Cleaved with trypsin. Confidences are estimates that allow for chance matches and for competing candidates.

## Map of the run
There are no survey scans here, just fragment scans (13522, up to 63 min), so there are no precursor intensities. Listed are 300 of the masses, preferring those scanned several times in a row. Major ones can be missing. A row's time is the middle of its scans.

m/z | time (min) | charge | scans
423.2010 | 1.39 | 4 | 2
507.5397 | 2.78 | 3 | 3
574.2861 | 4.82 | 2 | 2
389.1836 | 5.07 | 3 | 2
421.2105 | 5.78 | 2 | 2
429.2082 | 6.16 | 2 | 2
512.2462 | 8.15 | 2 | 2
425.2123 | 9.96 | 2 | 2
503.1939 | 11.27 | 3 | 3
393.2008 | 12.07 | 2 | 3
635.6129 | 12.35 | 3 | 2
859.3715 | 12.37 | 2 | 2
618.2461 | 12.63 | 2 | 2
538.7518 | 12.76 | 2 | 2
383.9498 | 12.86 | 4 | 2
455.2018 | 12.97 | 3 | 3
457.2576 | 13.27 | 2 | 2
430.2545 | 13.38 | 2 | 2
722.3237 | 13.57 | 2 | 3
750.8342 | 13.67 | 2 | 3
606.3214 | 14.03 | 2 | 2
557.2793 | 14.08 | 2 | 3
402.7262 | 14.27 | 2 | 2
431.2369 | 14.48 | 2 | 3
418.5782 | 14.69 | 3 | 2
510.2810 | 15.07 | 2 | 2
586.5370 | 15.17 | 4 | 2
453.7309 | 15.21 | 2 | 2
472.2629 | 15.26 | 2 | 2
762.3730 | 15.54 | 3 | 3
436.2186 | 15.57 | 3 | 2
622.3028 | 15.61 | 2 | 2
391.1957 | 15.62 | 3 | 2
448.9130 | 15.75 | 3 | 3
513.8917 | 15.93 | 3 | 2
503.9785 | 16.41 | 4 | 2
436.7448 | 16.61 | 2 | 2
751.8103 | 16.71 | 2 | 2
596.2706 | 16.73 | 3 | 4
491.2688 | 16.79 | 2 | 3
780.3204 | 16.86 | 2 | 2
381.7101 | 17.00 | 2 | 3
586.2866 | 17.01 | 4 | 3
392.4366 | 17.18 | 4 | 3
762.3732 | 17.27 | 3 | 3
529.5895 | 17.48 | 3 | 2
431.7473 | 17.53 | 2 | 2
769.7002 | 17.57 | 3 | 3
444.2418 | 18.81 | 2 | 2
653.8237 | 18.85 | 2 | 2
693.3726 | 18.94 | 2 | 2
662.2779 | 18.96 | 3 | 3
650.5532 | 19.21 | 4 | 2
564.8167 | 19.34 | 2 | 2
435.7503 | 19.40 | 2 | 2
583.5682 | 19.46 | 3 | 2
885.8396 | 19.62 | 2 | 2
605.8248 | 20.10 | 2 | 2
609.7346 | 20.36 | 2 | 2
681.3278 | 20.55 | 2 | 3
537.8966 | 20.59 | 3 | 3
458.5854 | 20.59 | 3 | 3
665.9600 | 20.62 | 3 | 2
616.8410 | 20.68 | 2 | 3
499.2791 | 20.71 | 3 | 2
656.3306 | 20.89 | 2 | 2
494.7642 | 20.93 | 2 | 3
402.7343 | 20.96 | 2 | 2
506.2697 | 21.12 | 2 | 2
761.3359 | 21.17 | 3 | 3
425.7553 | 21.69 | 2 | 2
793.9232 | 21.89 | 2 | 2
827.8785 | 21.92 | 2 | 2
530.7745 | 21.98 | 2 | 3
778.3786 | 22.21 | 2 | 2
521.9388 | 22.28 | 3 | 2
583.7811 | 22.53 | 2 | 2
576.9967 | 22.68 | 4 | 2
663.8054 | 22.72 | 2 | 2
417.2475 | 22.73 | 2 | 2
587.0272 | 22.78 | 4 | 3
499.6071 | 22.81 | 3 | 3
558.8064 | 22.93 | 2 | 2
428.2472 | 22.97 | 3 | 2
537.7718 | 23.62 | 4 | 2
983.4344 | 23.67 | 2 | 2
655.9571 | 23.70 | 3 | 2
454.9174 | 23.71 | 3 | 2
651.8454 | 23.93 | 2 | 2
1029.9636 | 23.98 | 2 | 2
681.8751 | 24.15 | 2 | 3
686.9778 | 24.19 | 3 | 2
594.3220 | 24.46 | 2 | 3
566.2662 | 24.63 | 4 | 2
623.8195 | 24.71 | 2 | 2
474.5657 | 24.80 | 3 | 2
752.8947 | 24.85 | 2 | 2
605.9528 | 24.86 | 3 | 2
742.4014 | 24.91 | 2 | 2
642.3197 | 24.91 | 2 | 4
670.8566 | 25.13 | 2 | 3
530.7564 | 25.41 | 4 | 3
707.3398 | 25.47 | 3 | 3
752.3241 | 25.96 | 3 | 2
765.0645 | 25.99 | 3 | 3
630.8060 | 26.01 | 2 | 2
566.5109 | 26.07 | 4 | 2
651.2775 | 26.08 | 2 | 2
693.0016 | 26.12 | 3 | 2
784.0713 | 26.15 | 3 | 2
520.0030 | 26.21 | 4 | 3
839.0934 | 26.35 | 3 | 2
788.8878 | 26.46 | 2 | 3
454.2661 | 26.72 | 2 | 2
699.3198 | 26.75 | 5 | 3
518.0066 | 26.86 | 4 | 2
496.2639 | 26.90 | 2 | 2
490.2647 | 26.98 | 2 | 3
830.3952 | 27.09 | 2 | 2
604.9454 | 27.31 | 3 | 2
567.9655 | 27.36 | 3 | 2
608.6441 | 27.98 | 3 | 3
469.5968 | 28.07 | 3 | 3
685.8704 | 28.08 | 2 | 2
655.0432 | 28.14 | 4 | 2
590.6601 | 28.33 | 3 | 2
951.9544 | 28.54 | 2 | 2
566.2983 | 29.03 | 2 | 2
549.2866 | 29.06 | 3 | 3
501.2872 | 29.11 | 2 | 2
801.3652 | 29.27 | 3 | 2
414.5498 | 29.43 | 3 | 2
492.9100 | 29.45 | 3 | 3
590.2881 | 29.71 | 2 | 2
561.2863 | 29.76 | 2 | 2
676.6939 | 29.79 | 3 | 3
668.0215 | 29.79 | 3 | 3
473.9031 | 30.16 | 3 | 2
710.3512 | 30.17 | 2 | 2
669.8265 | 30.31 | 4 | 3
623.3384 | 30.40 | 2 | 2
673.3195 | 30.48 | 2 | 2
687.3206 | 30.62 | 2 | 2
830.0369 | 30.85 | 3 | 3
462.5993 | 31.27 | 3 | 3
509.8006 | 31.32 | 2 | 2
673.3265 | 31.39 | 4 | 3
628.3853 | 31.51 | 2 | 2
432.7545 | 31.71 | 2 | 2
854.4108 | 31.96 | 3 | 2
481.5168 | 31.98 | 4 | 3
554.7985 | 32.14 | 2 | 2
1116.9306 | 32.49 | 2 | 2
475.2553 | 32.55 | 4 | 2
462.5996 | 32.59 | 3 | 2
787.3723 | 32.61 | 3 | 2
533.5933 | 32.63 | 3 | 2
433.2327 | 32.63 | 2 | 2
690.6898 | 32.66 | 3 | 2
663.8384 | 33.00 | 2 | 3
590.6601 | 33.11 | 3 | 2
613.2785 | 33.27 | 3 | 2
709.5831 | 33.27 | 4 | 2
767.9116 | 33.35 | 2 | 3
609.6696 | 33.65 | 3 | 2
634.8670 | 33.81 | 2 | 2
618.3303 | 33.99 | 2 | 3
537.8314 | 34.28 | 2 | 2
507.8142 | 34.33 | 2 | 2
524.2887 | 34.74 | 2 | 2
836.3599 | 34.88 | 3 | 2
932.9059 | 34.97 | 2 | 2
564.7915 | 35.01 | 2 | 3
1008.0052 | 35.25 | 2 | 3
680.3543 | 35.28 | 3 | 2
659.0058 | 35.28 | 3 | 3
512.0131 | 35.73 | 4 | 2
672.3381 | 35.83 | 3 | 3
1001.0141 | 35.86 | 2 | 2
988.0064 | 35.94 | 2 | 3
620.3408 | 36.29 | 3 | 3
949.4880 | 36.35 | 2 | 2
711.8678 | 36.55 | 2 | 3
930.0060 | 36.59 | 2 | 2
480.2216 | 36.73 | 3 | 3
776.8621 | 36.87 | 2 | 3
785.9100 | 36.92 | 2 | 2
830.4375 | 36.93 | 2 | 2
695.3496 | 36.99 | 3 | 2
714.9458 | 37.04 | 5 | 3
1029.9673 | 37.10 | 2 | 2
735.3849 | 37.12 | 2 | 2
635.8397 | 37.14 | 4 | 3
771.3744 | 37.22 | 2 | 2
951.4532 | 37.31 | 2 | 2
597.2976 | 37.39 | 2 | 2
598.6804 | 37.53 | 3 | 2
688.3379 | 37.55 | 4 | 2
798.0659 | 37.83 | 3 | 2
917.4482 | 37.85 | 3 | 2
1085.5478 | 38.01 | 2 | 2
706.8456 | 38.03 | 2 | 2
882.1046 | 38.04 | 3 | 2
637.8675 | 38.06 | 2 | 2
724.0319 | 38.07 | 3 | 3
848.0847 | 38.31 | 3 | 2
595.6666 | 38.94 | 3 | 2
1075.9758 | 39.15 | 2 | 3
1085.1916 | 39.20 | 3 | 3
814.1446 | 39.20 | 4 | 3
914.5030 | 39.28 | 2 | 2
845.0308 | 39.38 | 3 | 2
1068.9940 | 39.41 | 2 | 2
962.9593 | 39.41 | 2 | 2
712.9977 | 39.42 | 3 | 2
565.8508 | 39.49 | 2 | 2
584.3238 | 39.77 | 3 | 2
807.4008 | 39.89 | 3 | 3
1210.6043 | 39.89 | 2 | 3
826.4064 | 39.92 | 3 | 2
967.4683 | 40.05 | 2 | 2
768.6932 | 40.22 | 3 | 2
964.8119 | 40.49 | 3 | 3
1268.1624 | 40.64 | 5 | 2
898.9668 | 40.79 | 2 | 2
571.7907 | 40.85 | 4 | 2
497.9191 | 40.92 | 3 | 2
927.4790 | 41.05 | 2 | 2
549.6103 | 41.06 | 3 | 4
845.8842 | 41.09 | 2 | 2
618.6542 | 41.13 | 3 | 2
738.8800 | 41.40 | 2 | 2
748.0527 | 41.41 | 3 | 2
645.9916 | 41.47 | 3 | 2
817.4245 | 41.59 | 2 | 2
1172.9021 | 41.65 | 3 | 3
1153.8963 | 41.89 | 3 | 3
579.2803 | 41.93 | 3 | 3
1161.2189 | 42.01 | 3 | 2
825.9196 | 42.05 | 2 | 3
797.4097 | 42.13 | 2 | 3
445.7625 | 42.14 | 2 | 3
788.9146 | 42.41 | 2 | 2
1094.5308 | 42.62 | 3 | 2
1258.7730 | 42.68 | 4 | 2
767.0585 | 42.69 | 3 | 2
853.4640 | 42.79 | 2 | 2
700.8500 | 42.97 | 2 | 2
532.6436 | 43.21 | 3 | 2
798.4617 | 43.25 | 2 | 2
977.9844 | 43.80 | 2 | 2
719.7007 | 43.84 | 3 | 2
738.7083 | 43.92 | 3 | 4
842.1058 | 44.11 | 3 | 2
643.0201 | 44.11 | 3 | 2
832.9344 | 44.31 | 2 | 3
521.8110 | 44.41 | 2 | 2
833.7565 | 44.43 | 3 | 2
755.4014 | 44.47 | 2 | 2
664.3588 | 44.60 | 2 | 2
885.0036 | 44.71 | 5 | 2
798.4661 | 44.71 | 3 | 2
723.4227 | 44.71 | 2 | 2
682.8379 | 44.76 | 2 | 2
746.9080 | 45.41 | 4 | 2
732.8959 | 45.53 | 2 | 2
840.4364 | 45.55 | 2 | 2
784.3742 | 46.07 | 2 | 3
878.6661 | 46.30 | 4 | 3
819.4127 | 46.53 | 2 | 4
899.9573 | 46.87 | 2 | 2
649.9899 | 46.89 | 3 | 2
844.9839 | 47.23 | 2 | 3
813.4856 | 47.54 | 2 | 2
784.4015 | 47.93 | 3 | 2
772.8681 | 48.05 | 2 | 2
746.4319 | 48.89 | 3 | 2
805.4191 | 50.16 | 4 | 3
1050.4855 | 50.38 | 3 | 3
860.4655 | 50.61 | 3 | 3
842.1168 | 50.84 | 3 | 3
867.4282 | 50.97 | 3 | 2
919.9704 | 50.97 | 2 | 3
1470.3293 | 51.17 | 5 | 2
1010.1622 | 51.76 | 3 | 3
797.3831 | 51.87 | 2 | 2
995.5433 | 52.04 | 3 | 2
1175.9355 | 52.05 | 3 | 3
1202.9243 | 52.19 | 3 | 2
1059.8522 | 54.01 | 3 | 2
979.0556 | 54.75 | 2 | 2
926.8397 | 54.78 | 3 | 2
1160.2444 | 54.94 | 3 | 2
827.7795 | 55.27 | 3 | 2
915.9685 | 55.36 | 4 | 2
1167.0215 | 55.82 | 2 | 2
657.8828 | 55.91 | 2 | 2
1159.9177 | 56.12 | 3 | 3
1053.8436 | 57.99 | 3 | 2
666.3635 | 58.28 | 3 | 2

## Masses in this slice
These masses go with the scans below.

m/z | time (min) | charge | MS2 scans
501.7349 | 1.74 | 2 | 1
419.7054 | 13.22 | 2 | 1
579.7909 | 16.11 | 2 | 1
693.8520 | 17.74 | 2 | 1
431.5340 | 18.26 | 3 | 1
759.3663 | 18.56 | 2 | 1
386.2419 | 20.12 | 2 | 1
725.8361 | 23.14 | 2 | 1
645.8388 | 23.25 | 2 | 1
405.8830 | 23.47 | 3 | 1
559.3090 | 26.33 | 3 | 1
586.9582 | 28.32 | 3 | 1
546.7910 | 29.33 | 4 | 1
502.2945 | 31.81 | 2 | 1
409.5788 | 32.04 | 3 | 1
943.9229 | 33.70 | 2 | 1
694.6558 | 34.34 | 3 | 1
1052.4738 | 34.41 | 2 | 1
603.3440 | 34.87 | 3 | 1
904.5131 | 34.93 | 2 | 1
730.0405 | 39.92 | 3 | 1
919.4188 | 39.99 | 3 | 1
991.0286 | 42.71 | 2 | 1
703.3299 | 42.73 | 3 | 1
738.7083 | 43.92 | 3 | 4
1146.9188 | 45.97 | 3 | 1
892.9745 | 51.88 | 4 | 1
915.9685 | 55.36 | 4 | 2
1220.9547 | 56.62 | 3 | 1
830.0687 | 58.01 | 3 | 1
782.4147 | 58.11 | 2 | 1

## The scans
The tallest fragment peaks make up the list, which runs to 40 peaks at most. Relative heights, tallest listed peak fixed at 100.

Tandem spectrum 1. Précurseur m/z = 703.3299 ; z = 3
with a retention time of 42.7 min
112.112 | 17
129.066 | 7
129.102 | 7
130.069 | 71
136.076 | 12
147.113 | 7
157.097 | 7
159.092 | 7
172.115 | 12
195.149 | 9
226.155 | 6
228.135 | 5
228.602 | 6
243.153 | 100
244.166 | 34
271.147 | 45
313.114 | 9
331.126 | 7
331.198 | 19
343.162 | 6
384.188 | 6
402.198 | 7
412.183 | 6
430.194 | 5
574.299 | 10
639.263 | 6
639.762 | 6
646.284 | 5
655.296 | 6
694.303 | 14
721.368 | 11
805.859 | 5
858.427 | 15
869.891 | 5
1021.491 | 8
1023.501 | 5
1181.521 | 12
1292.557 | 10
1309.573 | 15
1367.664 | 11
Match: [Delta:H(2)C(2)]-IMVGADSVQC[Carbamidomethyl]YHFGWSPK, probability 0.85
Peaks accounted for:
a2 243.153
b2 271.147
y2 244.166
y3 331.198
a1 112.112
y10 1309.573
y7 858.427
immonium Y 136.076
y9 1181.521
y6 721.368
y5 574.299
y10-NH3 1292.557
y8 1021.491
y1 147.113
y1-H2O 129.102
immonium W 159.092
int. GA 129.066
y3-H2O^2 157.097
int. GADS 331.126
y2-H2O 226.155
int. VGAD 343.162
y10^2 655.296
y13^2 805.859
int. VQ 228.135
y10-H2O^2 646.284
int. DSVQ 430.194
y15^2 869.891

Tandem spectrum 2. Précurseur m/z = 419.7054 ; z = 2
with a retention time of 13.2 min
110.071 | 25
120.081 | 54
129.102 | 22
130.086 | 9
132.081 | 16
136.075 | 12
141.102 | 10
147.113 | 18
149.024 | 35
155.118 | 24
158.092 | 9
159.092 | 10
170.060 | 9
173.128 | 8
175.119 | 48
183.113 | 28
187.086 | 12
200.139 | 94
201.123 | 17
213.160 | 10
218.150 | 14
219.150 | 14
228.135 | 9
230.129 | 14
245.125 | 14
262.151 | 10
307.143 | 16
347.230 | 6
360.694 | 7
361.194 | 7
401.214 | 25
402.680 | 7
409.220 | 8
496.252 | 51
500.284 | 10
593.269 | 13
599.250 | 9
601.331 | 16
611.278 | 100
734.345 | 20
Match: NIN[Deamidated]SFSR, probability 0.99
Peaks accounted for:
y5 611.278
a2 200.139
immonium F 120.081
y4 496.252
y1 175.119
y2-NH3 245.125
y5-H2O 593.269
y2 262.151
y1-NH3 158.092
b2 228.135
y3 409.220

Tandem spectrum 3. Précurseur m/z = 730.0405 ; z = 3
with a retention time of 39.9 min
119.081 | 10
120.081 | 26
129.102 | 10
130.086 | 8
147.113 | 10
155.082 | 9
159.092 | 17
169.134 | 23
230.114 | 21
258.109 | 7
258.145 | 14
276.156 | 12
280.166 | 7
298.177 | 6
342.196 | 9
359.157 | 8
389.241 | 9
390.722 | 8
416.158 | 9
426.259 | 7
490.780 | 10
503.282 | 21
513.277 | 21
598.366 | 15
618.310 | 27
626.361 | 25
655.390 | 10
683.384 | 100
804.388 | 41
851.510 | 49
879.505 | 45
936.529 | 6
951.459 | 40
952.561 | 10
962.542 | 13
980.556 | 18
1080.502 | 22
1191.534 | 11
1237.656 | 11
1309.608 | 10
Match: VREQLGPVTQEFWDNLEK, probability 0.99
Peaks accounted for:
b6 683.384
a8 851.510
b8 879.505
y6 804.388
y7 951.459
y5 618.310
b2-NH3^2 120.081
b5 626.361
y8 1080.502
y4 503.282
int. TQ 230.114
b4 513.277
b9 980.556
immonium W 159.092
a5 598.366
y2-H2O 258.145
b9-H2O 962.542
y2 276.156
y9-NH3 1191.534
b11 1237.656
a9 952.561
y1 147.113
y1-H2O 129.102
b9^2 490.780
y10 1309.608
a6 655.390
int. WDN 416.158
y3 389.241
b6^2 342.196
int. GP 155.082
int. TQE 359.157
b7^2 390.722
y1-NH3 130.086
int. PVT-H2O 280.166
int. EQ 258.109
int. PVT 298.177

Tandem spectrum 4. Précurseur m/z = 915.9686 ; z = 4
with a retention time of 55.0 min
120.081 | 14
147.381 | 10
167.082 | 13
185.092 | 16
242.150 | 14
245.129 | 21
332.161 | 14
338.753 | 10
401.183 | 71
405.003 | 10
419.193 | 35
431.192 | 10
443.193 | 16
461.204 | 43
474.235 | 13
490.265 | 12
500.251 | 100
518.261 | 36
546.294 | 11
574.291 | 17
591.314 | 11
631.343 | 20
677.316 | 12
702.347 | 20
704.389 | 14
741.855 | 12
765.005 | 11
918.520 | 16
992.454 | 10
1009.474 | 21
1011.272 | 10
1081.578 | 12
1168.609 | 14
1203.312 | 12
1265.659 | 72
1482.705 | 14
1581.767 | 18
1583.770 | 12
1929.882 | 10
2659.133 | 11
Match: NN[Deamidated]QNSIHVTPTFQVPFTDLQIPSYTLDLSEIK, probability 0.40 / NNQN[Deamidated]SIHVTPTFQVPFTDLQIPSYTLDLSEIK, probability 0.25 / N[Deamidated]NQNSIHVTPTFQVPFTDLQIPSYTLDLSEIK, probability 0.20
Fragments explained for the first candidate:
y11 1265.659
int. PFTD 461.204
b9 1009.474
int. PFTDLQ 702.347
b14 1581.767
int. PFTDL 574.291
y8 918.520
b13 1482.705
y10 1168.609
immonium F 120.081
y6 704.389
int. PTFQ 474.235
y9 1081.578
int. PSYTLD 677.316
b13^2 741.855
b9-NH3 992.454

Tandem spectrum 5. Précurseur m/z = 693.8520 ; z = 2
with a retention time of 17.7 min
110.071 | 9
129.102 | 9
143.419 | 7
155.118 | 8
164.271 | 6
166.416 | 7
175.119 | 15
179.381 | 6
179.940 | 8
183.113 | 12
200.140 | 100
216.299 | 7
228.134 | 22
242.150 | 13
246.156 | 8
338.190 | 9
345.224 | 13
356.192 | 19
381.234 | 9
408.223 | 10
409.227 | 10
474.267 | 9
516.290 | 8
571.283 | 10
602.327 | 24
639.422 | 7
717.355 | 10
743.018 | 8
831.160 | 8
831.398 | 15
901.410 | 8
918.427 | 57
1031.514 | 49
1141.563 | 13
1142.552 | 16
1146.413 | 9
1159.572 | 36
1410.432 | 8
Match: NIQLSNDQEVAR, probability 0.99
Peaks accounted for:
a2 200.140
y8 918.427
y9 1031.514
y10 1159.572
y5 602.327
b2 228.134
b3 356.192
y10-NH3 1142.552
y7 831.398
y1 175.119
y3 345.224
int. IQ 242.150
y6 717.355
y10-H2O^2 571.283
y4 474.267
y8-NH3 901.410
y2 246.156

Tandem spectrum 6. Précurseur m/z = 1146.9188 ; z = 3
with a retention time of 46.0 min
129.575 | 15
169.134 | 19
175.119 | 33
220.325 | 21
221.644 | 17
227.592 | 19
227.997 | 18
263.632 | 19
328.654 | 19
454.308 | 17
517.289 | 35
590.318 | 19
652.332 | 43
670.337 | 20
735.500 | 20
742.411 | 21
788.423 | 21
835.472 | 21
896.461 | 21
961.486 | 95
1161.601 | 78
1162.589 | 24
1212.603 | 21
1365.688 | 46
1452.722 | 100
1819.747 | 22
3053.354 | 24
Match: ESGPSLVKPSQTLSLTC[Carbamidomethyl]TVSGFSLSSNGVGWVR via the M+1 peak, probability 0.60
Peaks accounted for:
y14 1452.722
y9 961.486
y11 1161.601
y13 1365.688
b7-H2O 652.332
y4 517.289
y1 175.119
b7 670.337

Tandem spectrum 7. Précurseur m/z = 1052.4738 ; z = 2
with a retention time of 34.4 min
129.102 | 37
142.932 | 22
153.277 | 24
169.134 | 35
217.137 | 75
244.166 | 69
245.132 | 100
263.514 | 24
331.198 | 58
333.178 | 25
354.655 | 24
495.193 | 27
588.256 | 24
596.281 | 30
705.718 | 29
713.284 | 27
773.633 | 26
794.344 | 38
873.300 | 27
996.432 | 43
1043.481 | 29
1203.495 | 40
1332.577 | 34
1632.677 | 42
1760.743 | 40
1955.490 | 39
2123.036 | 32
Match: no reliable match

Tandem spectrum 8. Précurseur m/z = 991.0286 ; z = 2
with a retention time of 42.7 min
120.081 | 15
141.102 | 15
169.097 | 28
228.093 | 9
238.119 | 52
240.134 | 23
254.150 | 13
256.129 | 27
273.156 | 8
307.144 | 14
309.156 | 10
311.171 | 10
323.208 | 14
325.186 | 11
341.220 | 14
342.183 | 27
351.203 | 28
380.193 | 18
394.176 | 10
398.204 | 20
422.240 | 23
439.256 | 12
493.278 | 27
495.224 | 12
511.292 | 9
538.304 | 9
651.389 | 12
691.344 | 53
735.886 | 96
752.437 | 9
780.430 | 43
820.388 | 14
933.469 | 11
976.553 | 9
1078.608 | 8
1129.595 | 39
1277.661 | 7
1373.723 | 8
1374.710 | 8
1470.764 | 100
Match: AAPASIPPFPVLEPVTSC[Carbamidomethyl]K, probability 0.99
Peaks accounted for:
y13 1470.764
y13^2 735.886
y6 691.344
int. PAS-H2O 238.119
y10 1129.595
int. AP 169.097
int. PPF 342.183
b6-H2O 493.278
int. PAS 256.129
b3 240.134
b5 398.204
b5-H2O 380.193
immonium F 120.081
int. AP-CO 141.102
y2 307.144
y7 820.388
int. PPFPVL 651.389
int. PVLE 439.256
y4 495.224
y8 933.469
y3 394.176
b4 311.171
b6 511.292
int. PPFPV 538.304
y12 1373.723

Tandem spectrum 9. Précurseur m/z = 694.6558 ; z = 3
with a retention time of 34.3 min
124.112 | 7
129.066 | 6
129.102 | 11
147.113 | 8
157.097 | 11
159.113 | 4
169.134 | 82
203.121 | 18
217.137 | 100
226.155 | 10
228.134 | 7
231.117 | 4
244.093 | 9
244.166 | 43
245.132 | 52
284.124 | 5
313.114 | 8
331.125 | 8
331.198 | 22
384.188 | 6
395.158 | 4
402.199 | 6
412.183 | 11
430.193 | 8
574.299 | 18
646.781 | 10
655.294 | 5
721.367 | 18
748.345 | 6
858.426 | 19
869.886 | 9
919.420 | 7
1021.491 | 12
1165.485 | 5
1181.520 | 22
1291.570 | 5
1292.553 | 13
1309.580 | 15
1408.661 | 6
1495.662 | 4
Against scan 1, this peptide measures about 26.02 Da lighter. The peaks in common include that scan's y5, y6, y7, y8, y9, y10, y10^2 and y15^2. Shifted by that mass: that scan's b2 to 245.132.
Match: IMVGADSVQC[Carbamidomethyl]YHFGWSPK, probability 0.99
Peaks accounted for:
a2 217.137
b2 245.132
y2 244.166
y9 1181.520
y3 331.198
y7 858.426
y6 721.367
y5 574.299
int. MV-CO 203.121
y10 1309.580
y10-NH3 1292.553
y8 1021.491
y1-H2O 129.102
y3-H2O^2 157.097
y2-H2O 226.155
y10-NH3^2 646.781
int. GAD 244.093
y15^2 869.886
y1 147.113
int. GADS 331.125
int. DSVQ 430.193
int. VQ 228.134
y16^2 919.420
int. GA 129.066
y12^2 748.345
y10-H2O 1291.570
y10^2 655.294
int. MV 231.117

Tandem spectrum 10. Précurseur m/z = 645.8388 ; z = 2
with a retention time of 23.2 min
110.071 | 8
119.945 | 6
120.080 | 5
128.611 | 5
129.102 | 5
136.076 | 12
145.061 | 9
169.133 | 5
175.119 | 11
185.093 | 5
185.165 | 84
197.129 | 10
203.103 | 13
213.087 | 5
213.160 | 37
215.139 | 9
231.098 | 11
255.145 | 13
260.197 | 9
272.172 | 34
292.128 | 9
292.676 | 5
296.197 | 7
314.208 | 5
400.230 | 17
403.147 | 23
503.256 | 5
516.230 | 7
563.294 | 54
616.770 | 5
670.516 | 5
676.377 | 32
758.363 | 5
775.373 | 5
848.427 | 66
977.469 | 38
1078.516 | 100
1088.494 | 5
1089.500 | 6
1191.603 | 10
Match: VLTED[Carbamidomethyl]IYQPR, probability 0.75
Peaks accounted for:
y8 1078.516
a2 185.165
y6 848.427
y4 563.294
y7 977.469
b2 213.160
y2 272.172
y5 676.377
int. TED[Carbamidomethyl] 403.147
y3 400.230
y2-NH3 255.145
int. TE-CO 203.103
immonium Y 136.076
int. TE 231.098
y1 175.119
y9 1191.603
int. LT-H2O 197.129
int. YQ 292.128
int. LT 215.139
b3-H2O 296.197
int. LTED[Carbamidomethyl] 516.230
int. TE-H2O 213.087
b3 314.208

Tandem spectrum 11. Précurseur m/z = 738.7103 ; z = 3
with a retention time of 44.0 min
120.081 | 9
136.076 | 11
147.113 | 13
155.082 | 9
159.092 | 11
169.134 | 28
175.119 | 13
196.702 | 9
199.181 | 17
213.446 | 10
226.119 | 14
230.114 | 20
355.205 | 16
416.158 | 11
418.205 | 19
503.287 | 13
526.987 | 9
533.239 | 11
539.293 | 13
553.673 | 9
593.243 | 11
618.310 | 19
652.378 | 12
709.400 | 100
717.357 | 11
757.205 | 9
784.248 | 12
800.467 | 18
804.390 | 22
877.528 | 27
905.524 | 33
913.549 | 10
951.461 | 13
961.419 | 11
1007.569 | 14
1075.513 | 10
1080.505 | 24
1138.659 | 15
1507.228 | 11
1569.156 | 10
Compared with scan 3, this peptide measures about 26.01 Da heavier. Shared peaks include scan 3's y1, y4, y5, y6, y7 and y8. Moved by the same mass, divided by the ion's charge: that scan's b4 to 539.293, b5 to 652.378, b6 to 709.400, b6^2 to 355.205, b8 to 905.524.
Match: [Delta:H(2)C(2)]-VREQLGPVTQEFWDNLEK, probability 0.85
Peaks accounted for:
b6 709.400
b8 905.524
a8 877.528
y8 1080.505
y6 804.390
int. TQ 230.114
y5 618.310
b6^2 355.205
y7 951.461
b4 539.293
y1 147.113
y4 503.287
b5 652.378
immonium W 159.092
int. WDN 416.158
int. GP 155.082
immonium F 120.081

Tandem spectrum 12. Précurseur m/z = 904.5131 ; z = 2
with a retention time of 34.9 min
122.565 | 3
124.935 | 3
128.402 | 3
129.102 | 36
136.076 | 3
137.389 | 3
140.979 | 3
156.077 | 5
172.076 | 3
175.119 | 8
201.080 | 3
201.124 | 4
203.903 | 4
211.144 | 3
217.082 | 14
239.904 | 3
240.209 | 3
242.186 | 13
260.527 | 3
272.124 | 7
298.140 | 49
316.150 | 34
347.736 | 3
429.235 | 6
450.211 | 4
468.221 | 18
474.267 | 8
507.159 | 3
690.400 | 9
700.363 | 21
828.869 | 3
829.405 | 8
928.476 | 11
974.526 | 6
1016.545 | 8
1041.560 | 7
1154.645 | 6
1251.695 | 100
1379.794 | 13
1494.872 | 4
Match: DTVIKPLLVEPEGIER, probability 0.99
Peaks accounted for:
y11 1251.695
b3-H2O 298.140
b3 316.150
y6 700.363
b2 217.082
y12 1379.794
int. IK 242.186
y8 928.476
y12^2 690.400
y1 175.119
y4 474.267
y7 829.405
y9 1041.560
b4 429.235
y10 1154.645
int. TV 201.124
int. PL 211.144

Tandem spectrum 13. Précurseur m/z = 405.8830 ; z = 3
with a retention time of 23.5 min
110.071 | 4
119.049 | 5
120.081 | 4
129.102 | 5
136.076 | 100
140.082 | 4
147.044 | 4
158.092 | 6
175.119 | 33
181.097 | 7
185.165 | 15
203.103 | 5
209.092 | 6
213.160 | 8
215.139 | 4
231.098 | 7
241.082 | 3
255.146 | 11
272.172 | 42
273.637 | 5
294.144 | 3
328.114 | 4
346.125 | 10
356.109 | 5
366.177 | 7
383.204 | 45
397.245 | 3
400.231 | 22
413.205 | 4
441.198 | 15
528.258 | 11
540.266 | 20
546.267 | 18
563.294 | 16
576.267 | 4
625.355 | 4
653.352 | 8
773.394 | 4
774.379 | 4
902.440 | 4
Match: VLTE[Dehydrated]DIYQPR, probability 0.40 / VLTED[Dehydrated]IYQPR, probability 0.30 / VLT[Dehydrated]EDIYQPR, probability 0.15
Fragments explained for the first candidate:
immonium Y 136.076
y3-NH3 383.204
y2 272.172
y1 175.119
y3 400.231
b5 540.266
y4-NH3 546.267
y4 563.294
int. LTE[Dehydrated]D 441.198
a2 185.165
y2-NH3 255.146
b6 653.352
b2 213.160
y1-NH3 158.092
y4-NH3^2 273.637
y7 902.440
y6-NH3 774.379
int. TE[Dehydrated]D 328.114
int. LT 215.139
a6 625.355
y6-H2O 773.394

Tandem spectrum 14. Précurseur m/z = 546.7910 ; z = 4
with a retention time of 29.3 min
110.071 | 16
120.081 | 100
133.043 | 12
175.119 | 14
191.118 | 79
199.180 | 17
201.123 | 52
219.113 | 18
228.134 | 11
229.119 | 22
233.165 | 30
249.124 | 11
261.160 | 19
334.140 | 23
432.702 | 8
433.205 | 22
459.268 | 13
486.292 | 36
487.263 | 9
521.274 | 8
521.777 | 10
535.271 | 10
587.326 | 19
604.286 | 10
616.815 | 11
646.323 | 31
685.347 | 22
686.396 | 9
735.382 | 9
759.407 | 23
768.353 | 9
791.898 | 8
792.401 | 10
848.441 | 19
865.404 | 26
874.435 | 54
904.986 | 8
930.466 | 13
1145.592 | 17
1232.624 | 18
Match: VEFLLNVHSSKDEVQNAVR, probability 0.99
Peaks accounted for:
immonium F 120.081
a2 201.123
int. FL-CO 233.165
b2 229.119
y5 587.326
int. FL 261.160
y15^2 848.441
y11 1232.624
y10 1145.592
immonium H 110.071
y1 175.119
y4 459.268
y8 930.466
y11^2 616.815
int. LN 228.134
y14^2 13C 792.401
y9-NH3^2 13C 521.777
y6 686.396
y9-NH3^2 521.274
y16^2 904.986
y14^2 791.898
Another precursor seems to contribute: AFDIC[Carbamidomethyl]PLEK [z=2] - b2 219.113, b3 334.140, y4 486.292, y5 646.323, y6 759.407, y7 874.435

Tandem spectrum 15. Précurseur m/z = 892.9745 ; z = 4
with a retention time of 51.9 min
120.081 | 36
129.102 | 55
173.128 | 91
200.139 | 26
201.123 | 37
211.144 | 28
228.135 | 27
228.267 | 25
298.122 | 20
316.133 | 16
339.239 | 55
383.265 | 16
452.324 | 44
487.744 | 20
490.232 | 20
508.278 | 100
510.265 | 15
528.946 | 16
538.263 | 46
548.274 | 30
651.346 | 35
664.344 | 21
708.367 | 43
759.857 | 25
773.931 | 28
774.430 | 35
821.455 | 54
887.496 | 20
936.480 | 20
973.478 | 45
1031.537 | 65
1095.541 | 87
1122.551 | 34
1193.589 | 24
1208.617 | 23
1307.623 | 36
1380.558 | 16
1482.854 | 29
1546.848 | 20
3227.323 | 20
Match: SIEAHIGIN[Deamidated]GEANLDFLNIPLKIPEM[Oxidation]TLPYTK, probability 0.85
Peaks accounted for:
y4 508.278
a2 173.128
y9 1095.541
y9-CH4SO 1031.537
y1-H2O 129.102
int. PLK 339.239
b8 821.455
b5 538.263
int. IPLK 452.324
b7 708.367
b2 201.123
immonium F 120.081
b13 1307.623
y13^2 13C 774.430
b6 651.346
b11 1122.551
y9^2 548.274
y13-CH4SO 1482.854
int. IP 211.144
y13^2 773.931
int. NL 228.135
int. NL-CO 200.139
b15-NH3^2 759.857
b12 1193.589
y10 1208.617
y13 1546.848
b9 936.480
int. NLDF 490.232
y15^2 887.496
a5 510.265

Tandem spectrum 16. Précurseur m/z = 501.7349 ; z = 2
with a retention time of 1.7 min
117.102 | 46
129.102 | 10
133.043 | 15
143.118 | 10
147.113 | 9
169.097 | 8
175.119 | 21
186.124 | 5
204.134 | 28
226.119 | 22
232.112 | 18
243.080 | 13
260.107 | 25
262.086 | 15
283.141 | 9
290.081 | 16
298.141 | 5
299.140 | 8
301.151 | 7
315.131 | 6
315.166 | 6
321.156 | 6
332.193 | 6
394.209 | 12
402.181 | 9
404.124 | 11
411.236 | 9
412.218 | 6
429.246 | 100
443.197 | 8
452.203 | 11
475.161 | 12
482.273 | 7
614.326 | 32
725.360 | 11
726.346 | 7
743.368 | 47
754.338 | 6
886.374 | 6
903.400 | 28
Match: VC[Carbamidomethyl]ENAPQGK, probability 0.90
Peaks accounted for:
y4 429.246
y7 743.368
y6 614.326
y8 903.400
y2 204.134
b2 260.107
int. PQ 226.119
a2 232.112
int. C[Carbamidomethyl]E 290.081
immonium C(cam) 133.043
int. C[Carbamidomethyl]E-CO 262.086
int. C[Carbamidomethyl]ENA 475.161
y7-H2O 725.360
y8^2 452.203
int. C[Carbamidomethyl]EN 404.124
y1-H2O 129.102
y4-H2O 411.236
int. NAP 283.141
y1 147.113
int. AP 169.097
y8-H2O^2 443.197
y7-NH3 726.346
y3-NH3 315.166
y3 332.193
int. ENA 315.131
y4-NH3 412.218
y8-NH3 886.374
y2-H2O 186.124

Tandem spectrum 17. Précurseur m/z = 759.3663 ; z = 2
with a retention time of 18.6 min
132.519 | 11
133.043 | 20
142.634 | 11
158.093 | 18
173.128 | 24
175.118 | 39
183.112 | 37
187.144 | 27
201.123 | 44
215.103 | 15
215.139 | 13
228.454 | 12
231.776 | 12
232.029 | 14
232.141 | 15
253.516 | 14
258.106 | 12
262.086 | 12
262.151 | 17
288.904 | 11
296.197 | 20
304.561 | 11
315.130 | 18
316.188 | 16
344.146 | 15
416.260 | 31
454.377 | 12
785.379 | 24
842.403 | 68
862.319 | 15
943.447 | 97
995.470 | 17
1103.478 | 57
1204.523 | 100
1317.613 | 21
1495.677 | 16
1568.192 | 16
Match: VTITC[Carbamidomethyl]TGSSSYVSR, probability 0.99
Peaks accounted for:
y11 1204.523
y9 943.447
y8 842.403
y10 1103.478
b2 201.123
y1 175.118
b2-H2O 183.112
int. TI-CO 187.144
a2 173.128
y7 785.379
y12 1317.613
b3-H2O 296.197
immonium C(cam) 133.043
y1-NH3 158.093
y2 262.151
int. TIT 316.188
int. TI 215.139
int. TC[Carbamidomethyl] 262.086

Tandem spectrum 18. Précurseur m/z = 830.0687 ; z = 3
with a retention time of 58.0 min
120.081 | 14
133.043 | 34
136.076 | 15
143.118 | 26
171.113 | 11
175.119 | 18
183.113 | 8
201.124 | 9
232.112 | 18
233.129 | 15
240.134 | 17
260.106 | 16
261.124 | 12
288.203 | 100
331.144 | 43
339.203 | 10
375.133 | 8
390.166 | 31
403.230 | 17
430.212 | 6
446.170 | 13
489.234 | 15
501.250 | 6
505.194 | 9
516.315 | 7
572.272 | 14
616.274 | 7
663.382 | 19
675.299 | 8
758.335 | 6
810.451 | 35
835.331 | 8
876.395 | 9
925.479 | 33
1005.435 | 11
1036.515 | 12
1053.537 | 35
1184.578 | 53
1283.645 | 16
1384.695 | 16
Match: GIC[Carbamidomethyl]VADPYEVTVMQDFFIDLR, probability 0.99
Peaks accounted for:
y2 288.203
y9 1184.578
b3 331.144
y8 1053.537
y6 810.451
immonium C(cam) 133.043
y7 925.479
int. PYE 390.166
a2 143.118
y5 663.382
y1 175.119
int. C[Carbamidomethyl]V-CO 232.112
y3 403.230
int. C[Carbamidomethyl]V 260.106
y11 1384.695
y10 1283.645
int. PYEV 489.234
immonium Y 136.076
int. PY-CO 233.129
immonium F 120.081
int. C[Carbamidomethyl]VAD 446.170
y8-NH3 1036.515
int. PY 261.124
b2 171.113
b9 1005.435
int. DPYE 505.194
int. VT 201.124
b8 876.395
int. MQD 375.133
int. VT-H2O 183.113
b6 616.274
y4 516.315
b5 501.250
b4 430.212

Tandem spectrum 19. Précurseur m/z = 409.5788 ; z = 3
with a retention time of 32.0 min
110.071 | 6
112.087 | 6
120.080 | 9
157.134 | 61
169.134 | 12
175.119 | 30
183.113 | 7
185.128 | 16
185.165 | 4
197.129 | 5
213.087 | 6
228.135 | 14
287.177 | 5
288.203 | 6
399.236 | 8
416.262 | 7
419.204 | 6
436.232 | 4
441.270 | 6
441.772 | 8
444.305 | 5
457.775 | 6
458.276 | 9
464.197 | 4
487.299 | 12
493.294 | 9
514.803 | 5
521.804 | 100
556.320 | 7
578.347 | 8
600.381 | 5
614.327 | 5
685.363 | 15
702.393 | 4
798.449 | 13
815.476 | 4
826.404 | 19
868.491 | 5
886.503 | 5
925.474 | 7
Match: ALGAVLEELRR, probability 0.99
Peaks accounted for:
y9^2 521.804
a2 157.134
y1 175.119
b2 185.128
y5-NH3 685.363
int. GAV 228.135
y6-NH3 798.449
y8^2 493.294
y10^2 578.347
y6-H2O^2 399.236
y4-NH3 556.320
immonium R-NH3 112.087
y7^2 457.775
y4^2 287.177
y3 444.305
y5 702.393
y6 815.476

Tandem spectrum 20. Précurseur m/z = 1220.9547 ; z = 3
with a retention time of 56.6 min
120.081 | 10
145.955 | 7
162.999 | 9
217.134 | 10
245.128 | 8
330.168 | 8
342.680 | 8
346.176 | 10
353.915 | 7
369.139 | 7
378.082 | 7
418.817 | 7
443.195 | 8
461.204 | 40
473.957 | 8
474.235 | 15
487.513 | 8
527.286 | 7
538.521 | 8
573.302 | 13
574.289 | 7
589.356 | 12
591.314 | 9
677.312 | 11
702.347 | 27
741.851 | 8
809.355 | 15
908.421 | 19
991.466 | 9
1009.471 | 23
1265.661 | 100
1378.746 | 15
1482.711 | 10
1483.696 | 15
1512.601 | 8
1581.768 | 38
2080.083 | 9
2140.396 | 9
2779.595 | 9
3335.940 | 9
Match: NN[Deamidated]QNSIHVTPTFQVPFTDLQIPSYTLDLSEIK, probability 0.35 / N[Deamidated]NQNSIHVTPTFQVPFTDLQIPSYTLDLSEIK, probability 0.25 / NNQN[Deamidated]SIHVTPTFQVPFTDLQIPSYTLDLSEIK, probability 0.25
Fragments explained for the first candidate:
y11 1265.661
int. PFTD 461.204
b14 1581.768
int. PFTDLQ 702.347
b9 1009.471
b8 908.421
y12 1378.746
b7 809.355
int. PTFQ 474.235
int. PTFQV 573.302
y5 589.356
int. PSYTLD 677.312
int. PTF 346.176
int. PF-CO 217.134
immonium F 120.081
b13 1482.711
b9-H2O 991.466
y18 2080.083
int. PF 245.128
int. TDL 330.168
b13^2 741.851
int. PFTDL 574.289

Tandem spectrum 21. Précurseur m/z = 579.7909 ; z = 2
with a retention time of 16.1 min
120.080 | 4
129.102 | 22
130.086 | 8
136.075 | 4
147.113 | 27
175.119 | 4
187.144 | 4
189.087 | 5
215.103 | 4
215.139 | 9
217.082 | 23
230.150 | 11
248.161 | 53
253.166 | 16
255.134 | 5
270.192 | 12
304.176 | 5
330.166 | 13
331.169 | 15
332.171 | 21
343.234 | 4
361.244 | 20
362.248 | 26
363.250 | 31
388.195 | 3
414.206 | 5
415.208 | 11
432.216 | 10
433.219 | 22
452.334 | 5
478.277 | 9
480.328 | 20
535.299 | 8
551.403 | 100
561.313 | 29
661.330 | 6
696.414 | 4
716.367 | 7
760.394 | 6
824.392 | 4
Match: VDEVGGE[Carbamidomethyl]ALGR, probability 0.35 / REDIFYTSK, probability 0.15
Fragments explained for the first candidate:
y7 716.367
y1 175.119
b2 215.103

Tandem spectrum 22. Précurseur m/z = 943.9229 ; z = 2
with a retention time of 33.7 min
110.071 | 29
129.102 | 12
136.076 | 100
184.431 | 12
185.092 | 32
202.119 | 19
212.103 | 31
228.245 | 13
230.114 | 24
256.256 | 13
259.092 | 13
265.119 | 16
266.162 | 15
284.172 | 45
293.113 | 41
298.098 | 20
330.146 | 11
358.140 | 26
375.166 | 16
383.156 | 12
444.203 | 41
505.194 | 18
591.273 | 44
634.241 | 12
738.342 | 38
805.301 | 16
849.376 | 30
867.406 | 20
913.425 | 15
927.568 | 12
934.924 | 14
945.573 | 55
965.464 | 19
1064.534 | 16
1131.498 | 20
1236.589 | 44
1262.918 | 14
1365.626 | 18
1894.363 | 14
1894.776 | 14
Match: QTYEEGDVVQFFC[Carbamidomethyl]HK, probability 0.99
Peaks accounted for:
immonium Y 136.076
y2 284.172
y4 591.273
y10 1236.589
y3 444.203
int. YE 293.113
y5 738.342
b2-H2O 212.103
y6-NH3 849.376
immonium H 110.071
b2 230.114
int. C[Carbamidomethyl]H 298.098
b10-H2O 1131.498
a2 202.119
y7 965.464
y11 1365.626
b4-NH3 505.194
b7-H2O 805.301
b3-H2O 375.166
int. TY 265.119
y8 1064.534
y2-H2O 266.162
precursor-H2O^2 934.924
int. EE 259.092
b5-NH3 634.241
y1-H2O 129.102

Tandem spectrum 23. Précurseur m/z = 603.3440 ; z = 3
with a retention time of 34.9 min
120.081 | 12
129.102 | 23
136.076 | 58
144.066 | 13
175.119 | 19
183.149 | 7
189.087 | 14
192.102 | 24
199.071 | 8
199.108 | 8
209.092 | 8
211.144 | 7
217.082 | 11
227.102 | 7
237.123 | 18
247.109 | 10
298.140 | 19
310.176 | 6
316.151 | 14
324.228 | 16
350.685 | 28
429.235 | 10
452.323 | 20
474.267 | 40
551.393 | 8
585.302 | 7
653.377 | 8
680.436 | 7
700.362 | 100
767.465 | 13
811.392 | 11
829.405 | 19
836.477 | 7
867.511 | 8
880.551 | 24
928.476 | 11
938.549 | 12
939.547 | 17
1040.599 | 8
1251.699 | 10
The same neutral mass as scan 12, in a different charge state and at about the same time. Recurring here: that scan's b3, b4, y1, y4, y6, y7, y8 and y11.
Match: DTVIKPLLVEPEGIER, probability 0.99
Peaks accounted for:
y6 700.362
y4 474.267
y6^2 350.685
b8 880.551
int. IKPL 452.323
y1 175.119
y7 829.405
b3-H2O 298.140
int. PLL 324.228
a2 189.087
b3 316.151
b7 767.465
b2 217.082
y7-H2O 811.392
y8 928.476
y11 1251.699
b4 429.235
b2-H2O 199.071
int. EP-CO 199.108
int. EP-H2O 209.092
int. PL 211.144
int. PL-CO 183.149
y5-H2O 585.302
int. EP 227.102

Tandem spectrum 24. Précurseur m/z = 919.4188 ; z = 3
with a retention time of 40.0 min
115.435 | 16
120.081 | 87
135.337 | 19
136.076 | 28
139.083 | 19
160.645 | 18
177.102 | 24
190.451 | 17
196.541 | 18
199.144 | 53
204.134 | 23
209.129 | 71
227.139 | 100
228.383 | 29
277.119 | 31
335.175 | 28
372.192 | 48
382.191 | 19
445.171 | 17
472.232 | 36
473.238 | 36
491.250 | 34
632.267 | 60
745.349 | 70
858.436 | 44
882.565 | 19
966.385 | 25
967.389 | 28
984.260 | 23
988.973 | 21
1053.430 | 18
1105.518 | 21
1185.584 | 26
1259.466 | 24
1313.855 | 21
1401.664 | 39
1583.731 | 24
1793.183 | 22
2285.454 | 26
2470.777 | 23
Match: [Delta:H(2)C(2)]-LSYTC[Carbamidomethyl]EEGFEISENNVIIC[Carbamidomethyl]HMGK, probability 0.90
Peaks accounted for:
b2 227.139
immonium F 120.081
b2-H2O 209.129
y6 745.349
y5 632.267
a2 199.144
b3-H2O 372.192
y7 858.436
y12 1401.664
b4-H2O 473.238
y4 472.232
b4 491.250
int. FE 277.119
b8 13C 967.389
immonium Y 136.076
y3 335.175
y10 1185.584
b8 966.385
y2 204.134
y17^2 988.973
int. SENN 445.171

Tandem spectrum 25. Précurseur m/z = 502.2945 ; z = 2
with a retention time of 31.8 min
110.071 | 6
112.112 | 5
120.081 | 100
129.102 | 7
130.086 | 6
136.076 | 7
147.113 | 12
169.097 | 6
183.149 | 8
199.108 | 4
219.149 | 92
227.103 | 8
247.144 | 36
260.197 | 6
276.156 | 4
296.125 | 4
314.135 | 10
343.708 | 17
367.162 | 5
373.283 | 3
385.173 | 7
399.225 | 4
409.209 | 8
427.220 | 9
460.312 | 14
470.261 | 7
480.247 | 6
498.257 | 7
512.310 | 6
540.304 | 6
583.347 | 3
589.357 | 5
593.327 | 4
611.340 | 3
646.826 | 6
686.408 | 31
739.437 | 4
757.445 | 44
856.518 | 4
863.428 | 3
Match: FVAPESLLK, probability 0.99
Peaks accounted for:
immonium F 120.081
a2 219.149
y7 757.445
b2 247.144
y6 686.408
y6^2 343.708
y4 460.312
y1 147.113
int. PES 314.135
int. PESL 427.220
int. PE 227.103
y1-H2O 129.102
int. APES 385.173
y1-NH3 130.086
int. AP 169.097
int. PESLL 540.304
y2 260.197
y5 589.357
int. PES-H2O 296.125
y7-H2O 739.437
int. PE-CO 199.108
y8 856.518
y3 373.283

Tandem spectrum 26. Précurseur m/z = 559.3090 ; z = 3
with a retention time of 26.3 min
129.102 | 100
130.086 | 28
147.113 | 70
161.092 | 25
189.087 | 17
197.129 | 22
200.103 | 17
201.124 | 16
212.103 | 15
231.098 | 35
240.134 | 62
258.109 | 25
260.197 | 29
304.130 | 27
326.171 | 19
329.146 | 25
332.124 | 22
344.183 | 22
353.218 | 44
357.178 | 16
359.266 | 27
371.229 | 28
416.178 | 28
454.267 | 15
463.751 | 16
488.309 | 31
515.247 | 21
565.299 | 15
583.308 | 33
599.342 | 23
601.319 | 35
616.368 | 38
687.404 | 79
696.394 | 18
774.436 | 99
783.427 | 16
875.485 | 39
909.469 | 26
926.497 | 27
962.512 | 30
Match: EKITELSTSAQEVIK, probability 0.99
Peaks accounted for:
y1-H2O 129.102
y7 774.436
y6 687.404
y1 147.113
b2-H2O 240.134
b3-H2O 353.218
y8 875.485
y5 616.368
int. TE 231.098
b5 601.319
b5-H2O 583.308
y4 488.309
y9 962.512
y2 260.197
int. SAQE 416.178
b3 371.229
y1-NH3 130.086
y3 359.266
int. ST-CO 161.092
int. QE 258.109
int. AQE 329.146
y5-NH3 599.342
int. ITE 344.183
int. ITE-H2O 326.171
b6-H2O 696.394
int. AQ 200.103
int. ST 189.087
int. QEV 357.178
int. LS 201.124
b7-H2O 783.427
b4-H2O 454.267

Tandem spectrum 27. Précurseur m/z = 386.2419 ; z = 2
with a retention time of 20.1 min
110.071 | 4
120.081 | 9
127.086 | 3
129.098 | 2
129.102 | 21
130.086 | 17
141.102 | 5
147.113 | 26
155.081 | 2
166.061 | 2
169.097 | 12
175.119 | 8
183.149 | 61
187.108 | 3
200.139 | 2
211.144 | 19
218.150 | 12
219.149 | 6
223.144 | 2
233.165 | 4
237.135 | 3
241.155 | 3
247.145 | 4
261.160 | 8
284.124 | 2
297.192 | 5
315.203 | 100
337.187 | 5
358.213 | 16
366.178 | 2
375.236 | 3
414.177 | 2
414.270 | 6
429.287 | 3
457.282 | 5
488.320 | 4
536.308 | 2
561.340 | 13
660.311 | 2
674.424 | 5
Match: PIFVPAK, probability 0.90
Peaks accounted for:
y3 315.203
a2 183.149
y1 147.113
y1-H2O 129.102
b2 211.144
y1-NH3 130.086
b3 358.213
y5 561.340
y2 218.150
int. PA 169.097
immonium F 120.081
int. IF 261.160
int. FV-CO 219.149
y4 414.270
b4 457.282
int. PA-CO 141.102
y6 674.424
y3-H2O 297.192
int. FV 247.145
int. IF-CO 233.165
a4 429.287
y2-H2O 200.139

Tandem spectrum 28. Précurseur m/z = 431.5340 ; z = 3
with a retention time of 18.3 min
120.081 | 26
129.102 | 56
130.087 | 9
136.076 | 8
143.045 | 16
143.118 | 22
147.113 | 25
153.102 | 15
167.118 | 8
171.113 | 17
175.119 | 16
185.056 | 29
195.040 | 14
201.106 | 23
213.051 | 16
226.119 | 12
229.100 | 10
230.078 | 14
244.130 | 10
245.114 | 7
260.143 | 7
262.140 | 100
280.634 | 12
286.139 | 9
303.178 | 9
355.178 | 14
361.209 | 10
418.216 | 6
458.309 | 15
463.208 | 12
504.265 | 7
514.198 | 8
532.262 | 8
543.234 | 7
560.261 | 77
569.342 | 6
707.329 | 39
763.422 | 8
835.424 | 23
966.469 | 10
Match: DNPMKFPC[Carbamidomethyl]QR, probability 0.99
Peaks accounted for:
y4 560.261
y5 707.329
immonium F 120.081
y6 835.424
y1 175.119
b2-NH3 213.051
y8^3 355.178
b2 230.078
y3 463.208
y4^2 280.634
y7 966.469
y2 303.178
y8^2 532.262
y4-NH3 543.234
int. PMKF 504.265
y6^2 418.216

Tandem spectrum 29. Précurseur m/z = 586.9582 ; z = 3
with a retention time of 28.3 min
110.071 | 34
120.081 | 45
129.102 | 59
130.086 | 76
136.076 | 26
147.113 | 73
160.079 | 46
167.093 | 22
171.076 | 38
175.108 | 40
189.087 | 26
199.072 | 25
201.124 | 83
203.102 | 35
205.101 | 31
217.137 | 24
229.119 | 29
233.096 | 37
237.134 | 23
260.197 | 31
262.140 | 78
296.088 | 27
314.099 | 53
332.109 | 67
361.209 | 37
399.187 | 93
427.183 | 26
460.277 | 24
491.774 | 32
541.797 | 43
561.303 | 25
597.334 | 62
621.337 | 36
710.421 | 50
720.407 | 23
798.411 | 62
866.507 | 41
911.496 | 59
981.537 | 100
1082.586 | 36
Match: ESDIMTTN[Deamidated]GVIHVVDK, probability 0.99
Peaks accounted for:
y9 981.537
int. DI-CO 201.124
y2 262.140
y1-NH3 130.086
y1 147.113
b3 332.109
y5 597.334
y1-H2O 129.102
b3-H2O 314.099
y6 710.421
y10^2 541.797
y8 866.507
int. TT-CO 175.108
int. MT 233.096
y3 361.209
y10 1082.586
int. TT 203.102
immonium H 110.071
int. MT-CO 205.101
int. DI 229.119
b4-H2O 427.183
a2 189.087
b2-H2O 199.072
y4 460.277
int. HV 237.134

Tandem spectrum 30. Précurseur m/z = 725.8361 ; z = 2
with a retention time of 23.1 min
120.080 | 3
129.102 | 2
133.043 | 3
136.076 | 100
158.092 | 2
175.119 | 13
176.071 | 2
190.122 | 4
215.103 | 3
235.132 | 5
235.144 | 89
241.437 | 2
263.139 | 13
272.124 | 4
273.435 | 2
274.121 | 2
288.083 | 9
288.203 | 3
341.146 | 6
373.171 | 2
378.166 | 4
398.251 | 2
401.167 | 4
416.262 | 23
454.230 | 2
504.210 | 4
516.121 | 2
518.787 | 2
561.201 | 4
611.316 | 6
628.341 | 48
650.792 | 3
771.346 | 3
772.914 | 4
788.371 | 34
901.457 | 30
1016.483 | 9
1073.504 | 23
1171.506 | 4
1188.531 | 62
Match: YVDGDLC[Carbamidomethyl]PDQIR, probability 0.99
Peaks accounted for:
immonium Y 136.076
a2 235.144
y10 1188.531
y5 628.341
y6 788.371
y7 901.457
y9 1073.504
y3 416.262
y1 175.119
b2 263.139
int. DGD 288.083
y8 1016.483
int. PDQ 341.146
y5-NH3 611.316
y10-NH3 1171.506
b3 378.166
int. VDG 272.124
int. DGDL 401.167
int. VD 215.103
immonium C(cam) 133.043
y6-NH3 771.346
y2 288.203
int. PDQI 454.230
y1-NH3 158.092
int. LC[Carbamidomethyl] 274.121
y3-H2O 398.251

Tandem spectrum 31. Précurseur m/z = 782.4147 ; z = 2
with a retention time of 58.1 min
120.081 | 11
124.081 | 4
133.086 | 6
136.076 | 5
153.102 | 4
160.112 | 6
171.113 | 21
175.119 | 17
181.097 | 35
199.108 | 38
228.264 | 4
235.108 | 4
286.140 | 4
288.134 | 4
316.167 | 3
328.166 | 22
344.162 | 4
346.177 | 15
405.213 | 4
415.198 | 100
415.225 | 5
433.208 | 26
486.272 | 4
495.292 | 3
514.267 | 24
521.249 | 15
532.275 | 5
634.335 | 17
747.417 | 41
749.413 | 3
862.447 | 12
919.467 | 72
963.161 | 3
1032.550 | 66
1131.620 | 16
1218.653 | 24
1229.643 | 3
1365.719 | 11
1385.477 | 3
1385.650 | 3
Match: TPFSVIIEAVSNMR, probability 0.90
Peaks accounted for:
b4-H2O 415.198
y8 919.467
y9 1032.550
b2 199.108
b2-H2O 181.097
b4 433.208
b5-H2O 514.267
y11 1218.653
b3-H2O 328.166
a2 171.113
y1 175.119
y10 1131.620
b3 346.177
immonium F 120.081
y12 1365.719
b5 532.275
int. FS 235.108
a4 405.213

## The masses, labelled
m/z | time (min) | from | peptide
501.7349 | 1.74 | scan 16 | VC[Carbamidomethyl]ENAPQGK
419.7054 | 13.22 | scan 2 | NIN[Deamidated]SFSR
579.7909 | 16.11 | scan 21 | VDEVGGE[Carbamidomethyl]ALGR (only a guess)
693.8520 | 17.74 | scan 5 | NIQLSNDQEVAR
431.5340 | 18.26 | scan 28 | DNPMKFPC[Carbamidomethyl]QR
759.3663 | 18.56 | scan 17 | VTITC[Carbamidomethyl]TGSSSYVSR
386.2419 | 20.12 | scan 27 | PIFVPAK
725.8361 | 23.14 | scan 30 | YVDGDLC[Carbamidomethyl]PDQIR
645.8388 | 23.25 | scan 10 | VLTED[Carbamidomethyl]IYQPR (uncertain)
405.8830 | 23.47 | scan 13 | VLTE[Dehydrated]DIYQPR (site uncertain)
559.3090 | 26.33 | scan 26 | EKITELSTSAQEVIK
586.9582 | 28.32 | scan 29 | ESDIMTTN[Deamidated]GVIHVVDK
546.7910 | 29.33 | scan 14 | VEFLLNVHSSKDEVQNAVR
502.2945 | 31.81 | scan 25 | FVAPESLLK
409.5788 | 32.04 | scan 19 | ALGAVLEELRR
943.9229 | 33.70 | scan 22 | QTYEEGDVVQFFC[Carbamidomethyl]HK
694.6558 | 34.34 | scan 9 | IMVGADSVQC[Carbamidomethyl]YHFGWSPK
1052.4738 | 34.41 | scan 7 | unknown
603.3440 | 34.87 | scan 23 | DTVIKPLLVEPEGIER
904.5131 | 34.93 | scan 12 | DTVIKPLLVEPEGIER
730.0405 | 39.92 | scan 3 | VREQLGPVTQEFWDNLEK
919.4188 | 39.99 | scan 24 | [Delta:H(2)C(2)]-LSYTC[Carbamidomethyl]EEGFEISENNVIIC[Carbamidomethyl]HMGK
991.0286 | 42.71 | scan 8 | AAPASIPPFPVLEPVTSC[Carbamidomethyl]K
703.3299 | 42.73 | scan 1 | [Delta:H(2)C(2)]-IMVGADSVQC[Carbamidomethyl]YHFGWSPK
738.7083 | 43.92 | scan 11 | [Delta:H(2)C(2)]-VREQLGPVTQEFWDNLEK
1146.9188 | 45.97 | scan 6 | ESGPSLVKPSQTLSLTC[Carbamidomethyl]TVSGFSLSSNGVGWVR via the M+1 peak (uncertain)
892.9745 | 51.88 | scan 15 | SIEAHIGIN[Deamidated]GEANLDFLNIPLKIPEM[Oxidation]TLPYTK
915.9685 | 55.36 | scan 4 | NN[Deamidated]QNSIHVTPTFQVPFTDLQIPSYTLDLSEIK (site uncertain)
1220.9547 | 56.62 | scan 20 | NN[Deamidated]QNSIHVTPTFQVPFTDLQIPSYTLDLSEIK (site uncertain)
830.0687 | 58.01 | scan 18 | GIC[Carbamidomethyl]VADPYEVTVMQDFFIDLR
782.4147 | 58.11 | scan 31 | TPFSVIIEAVSNMR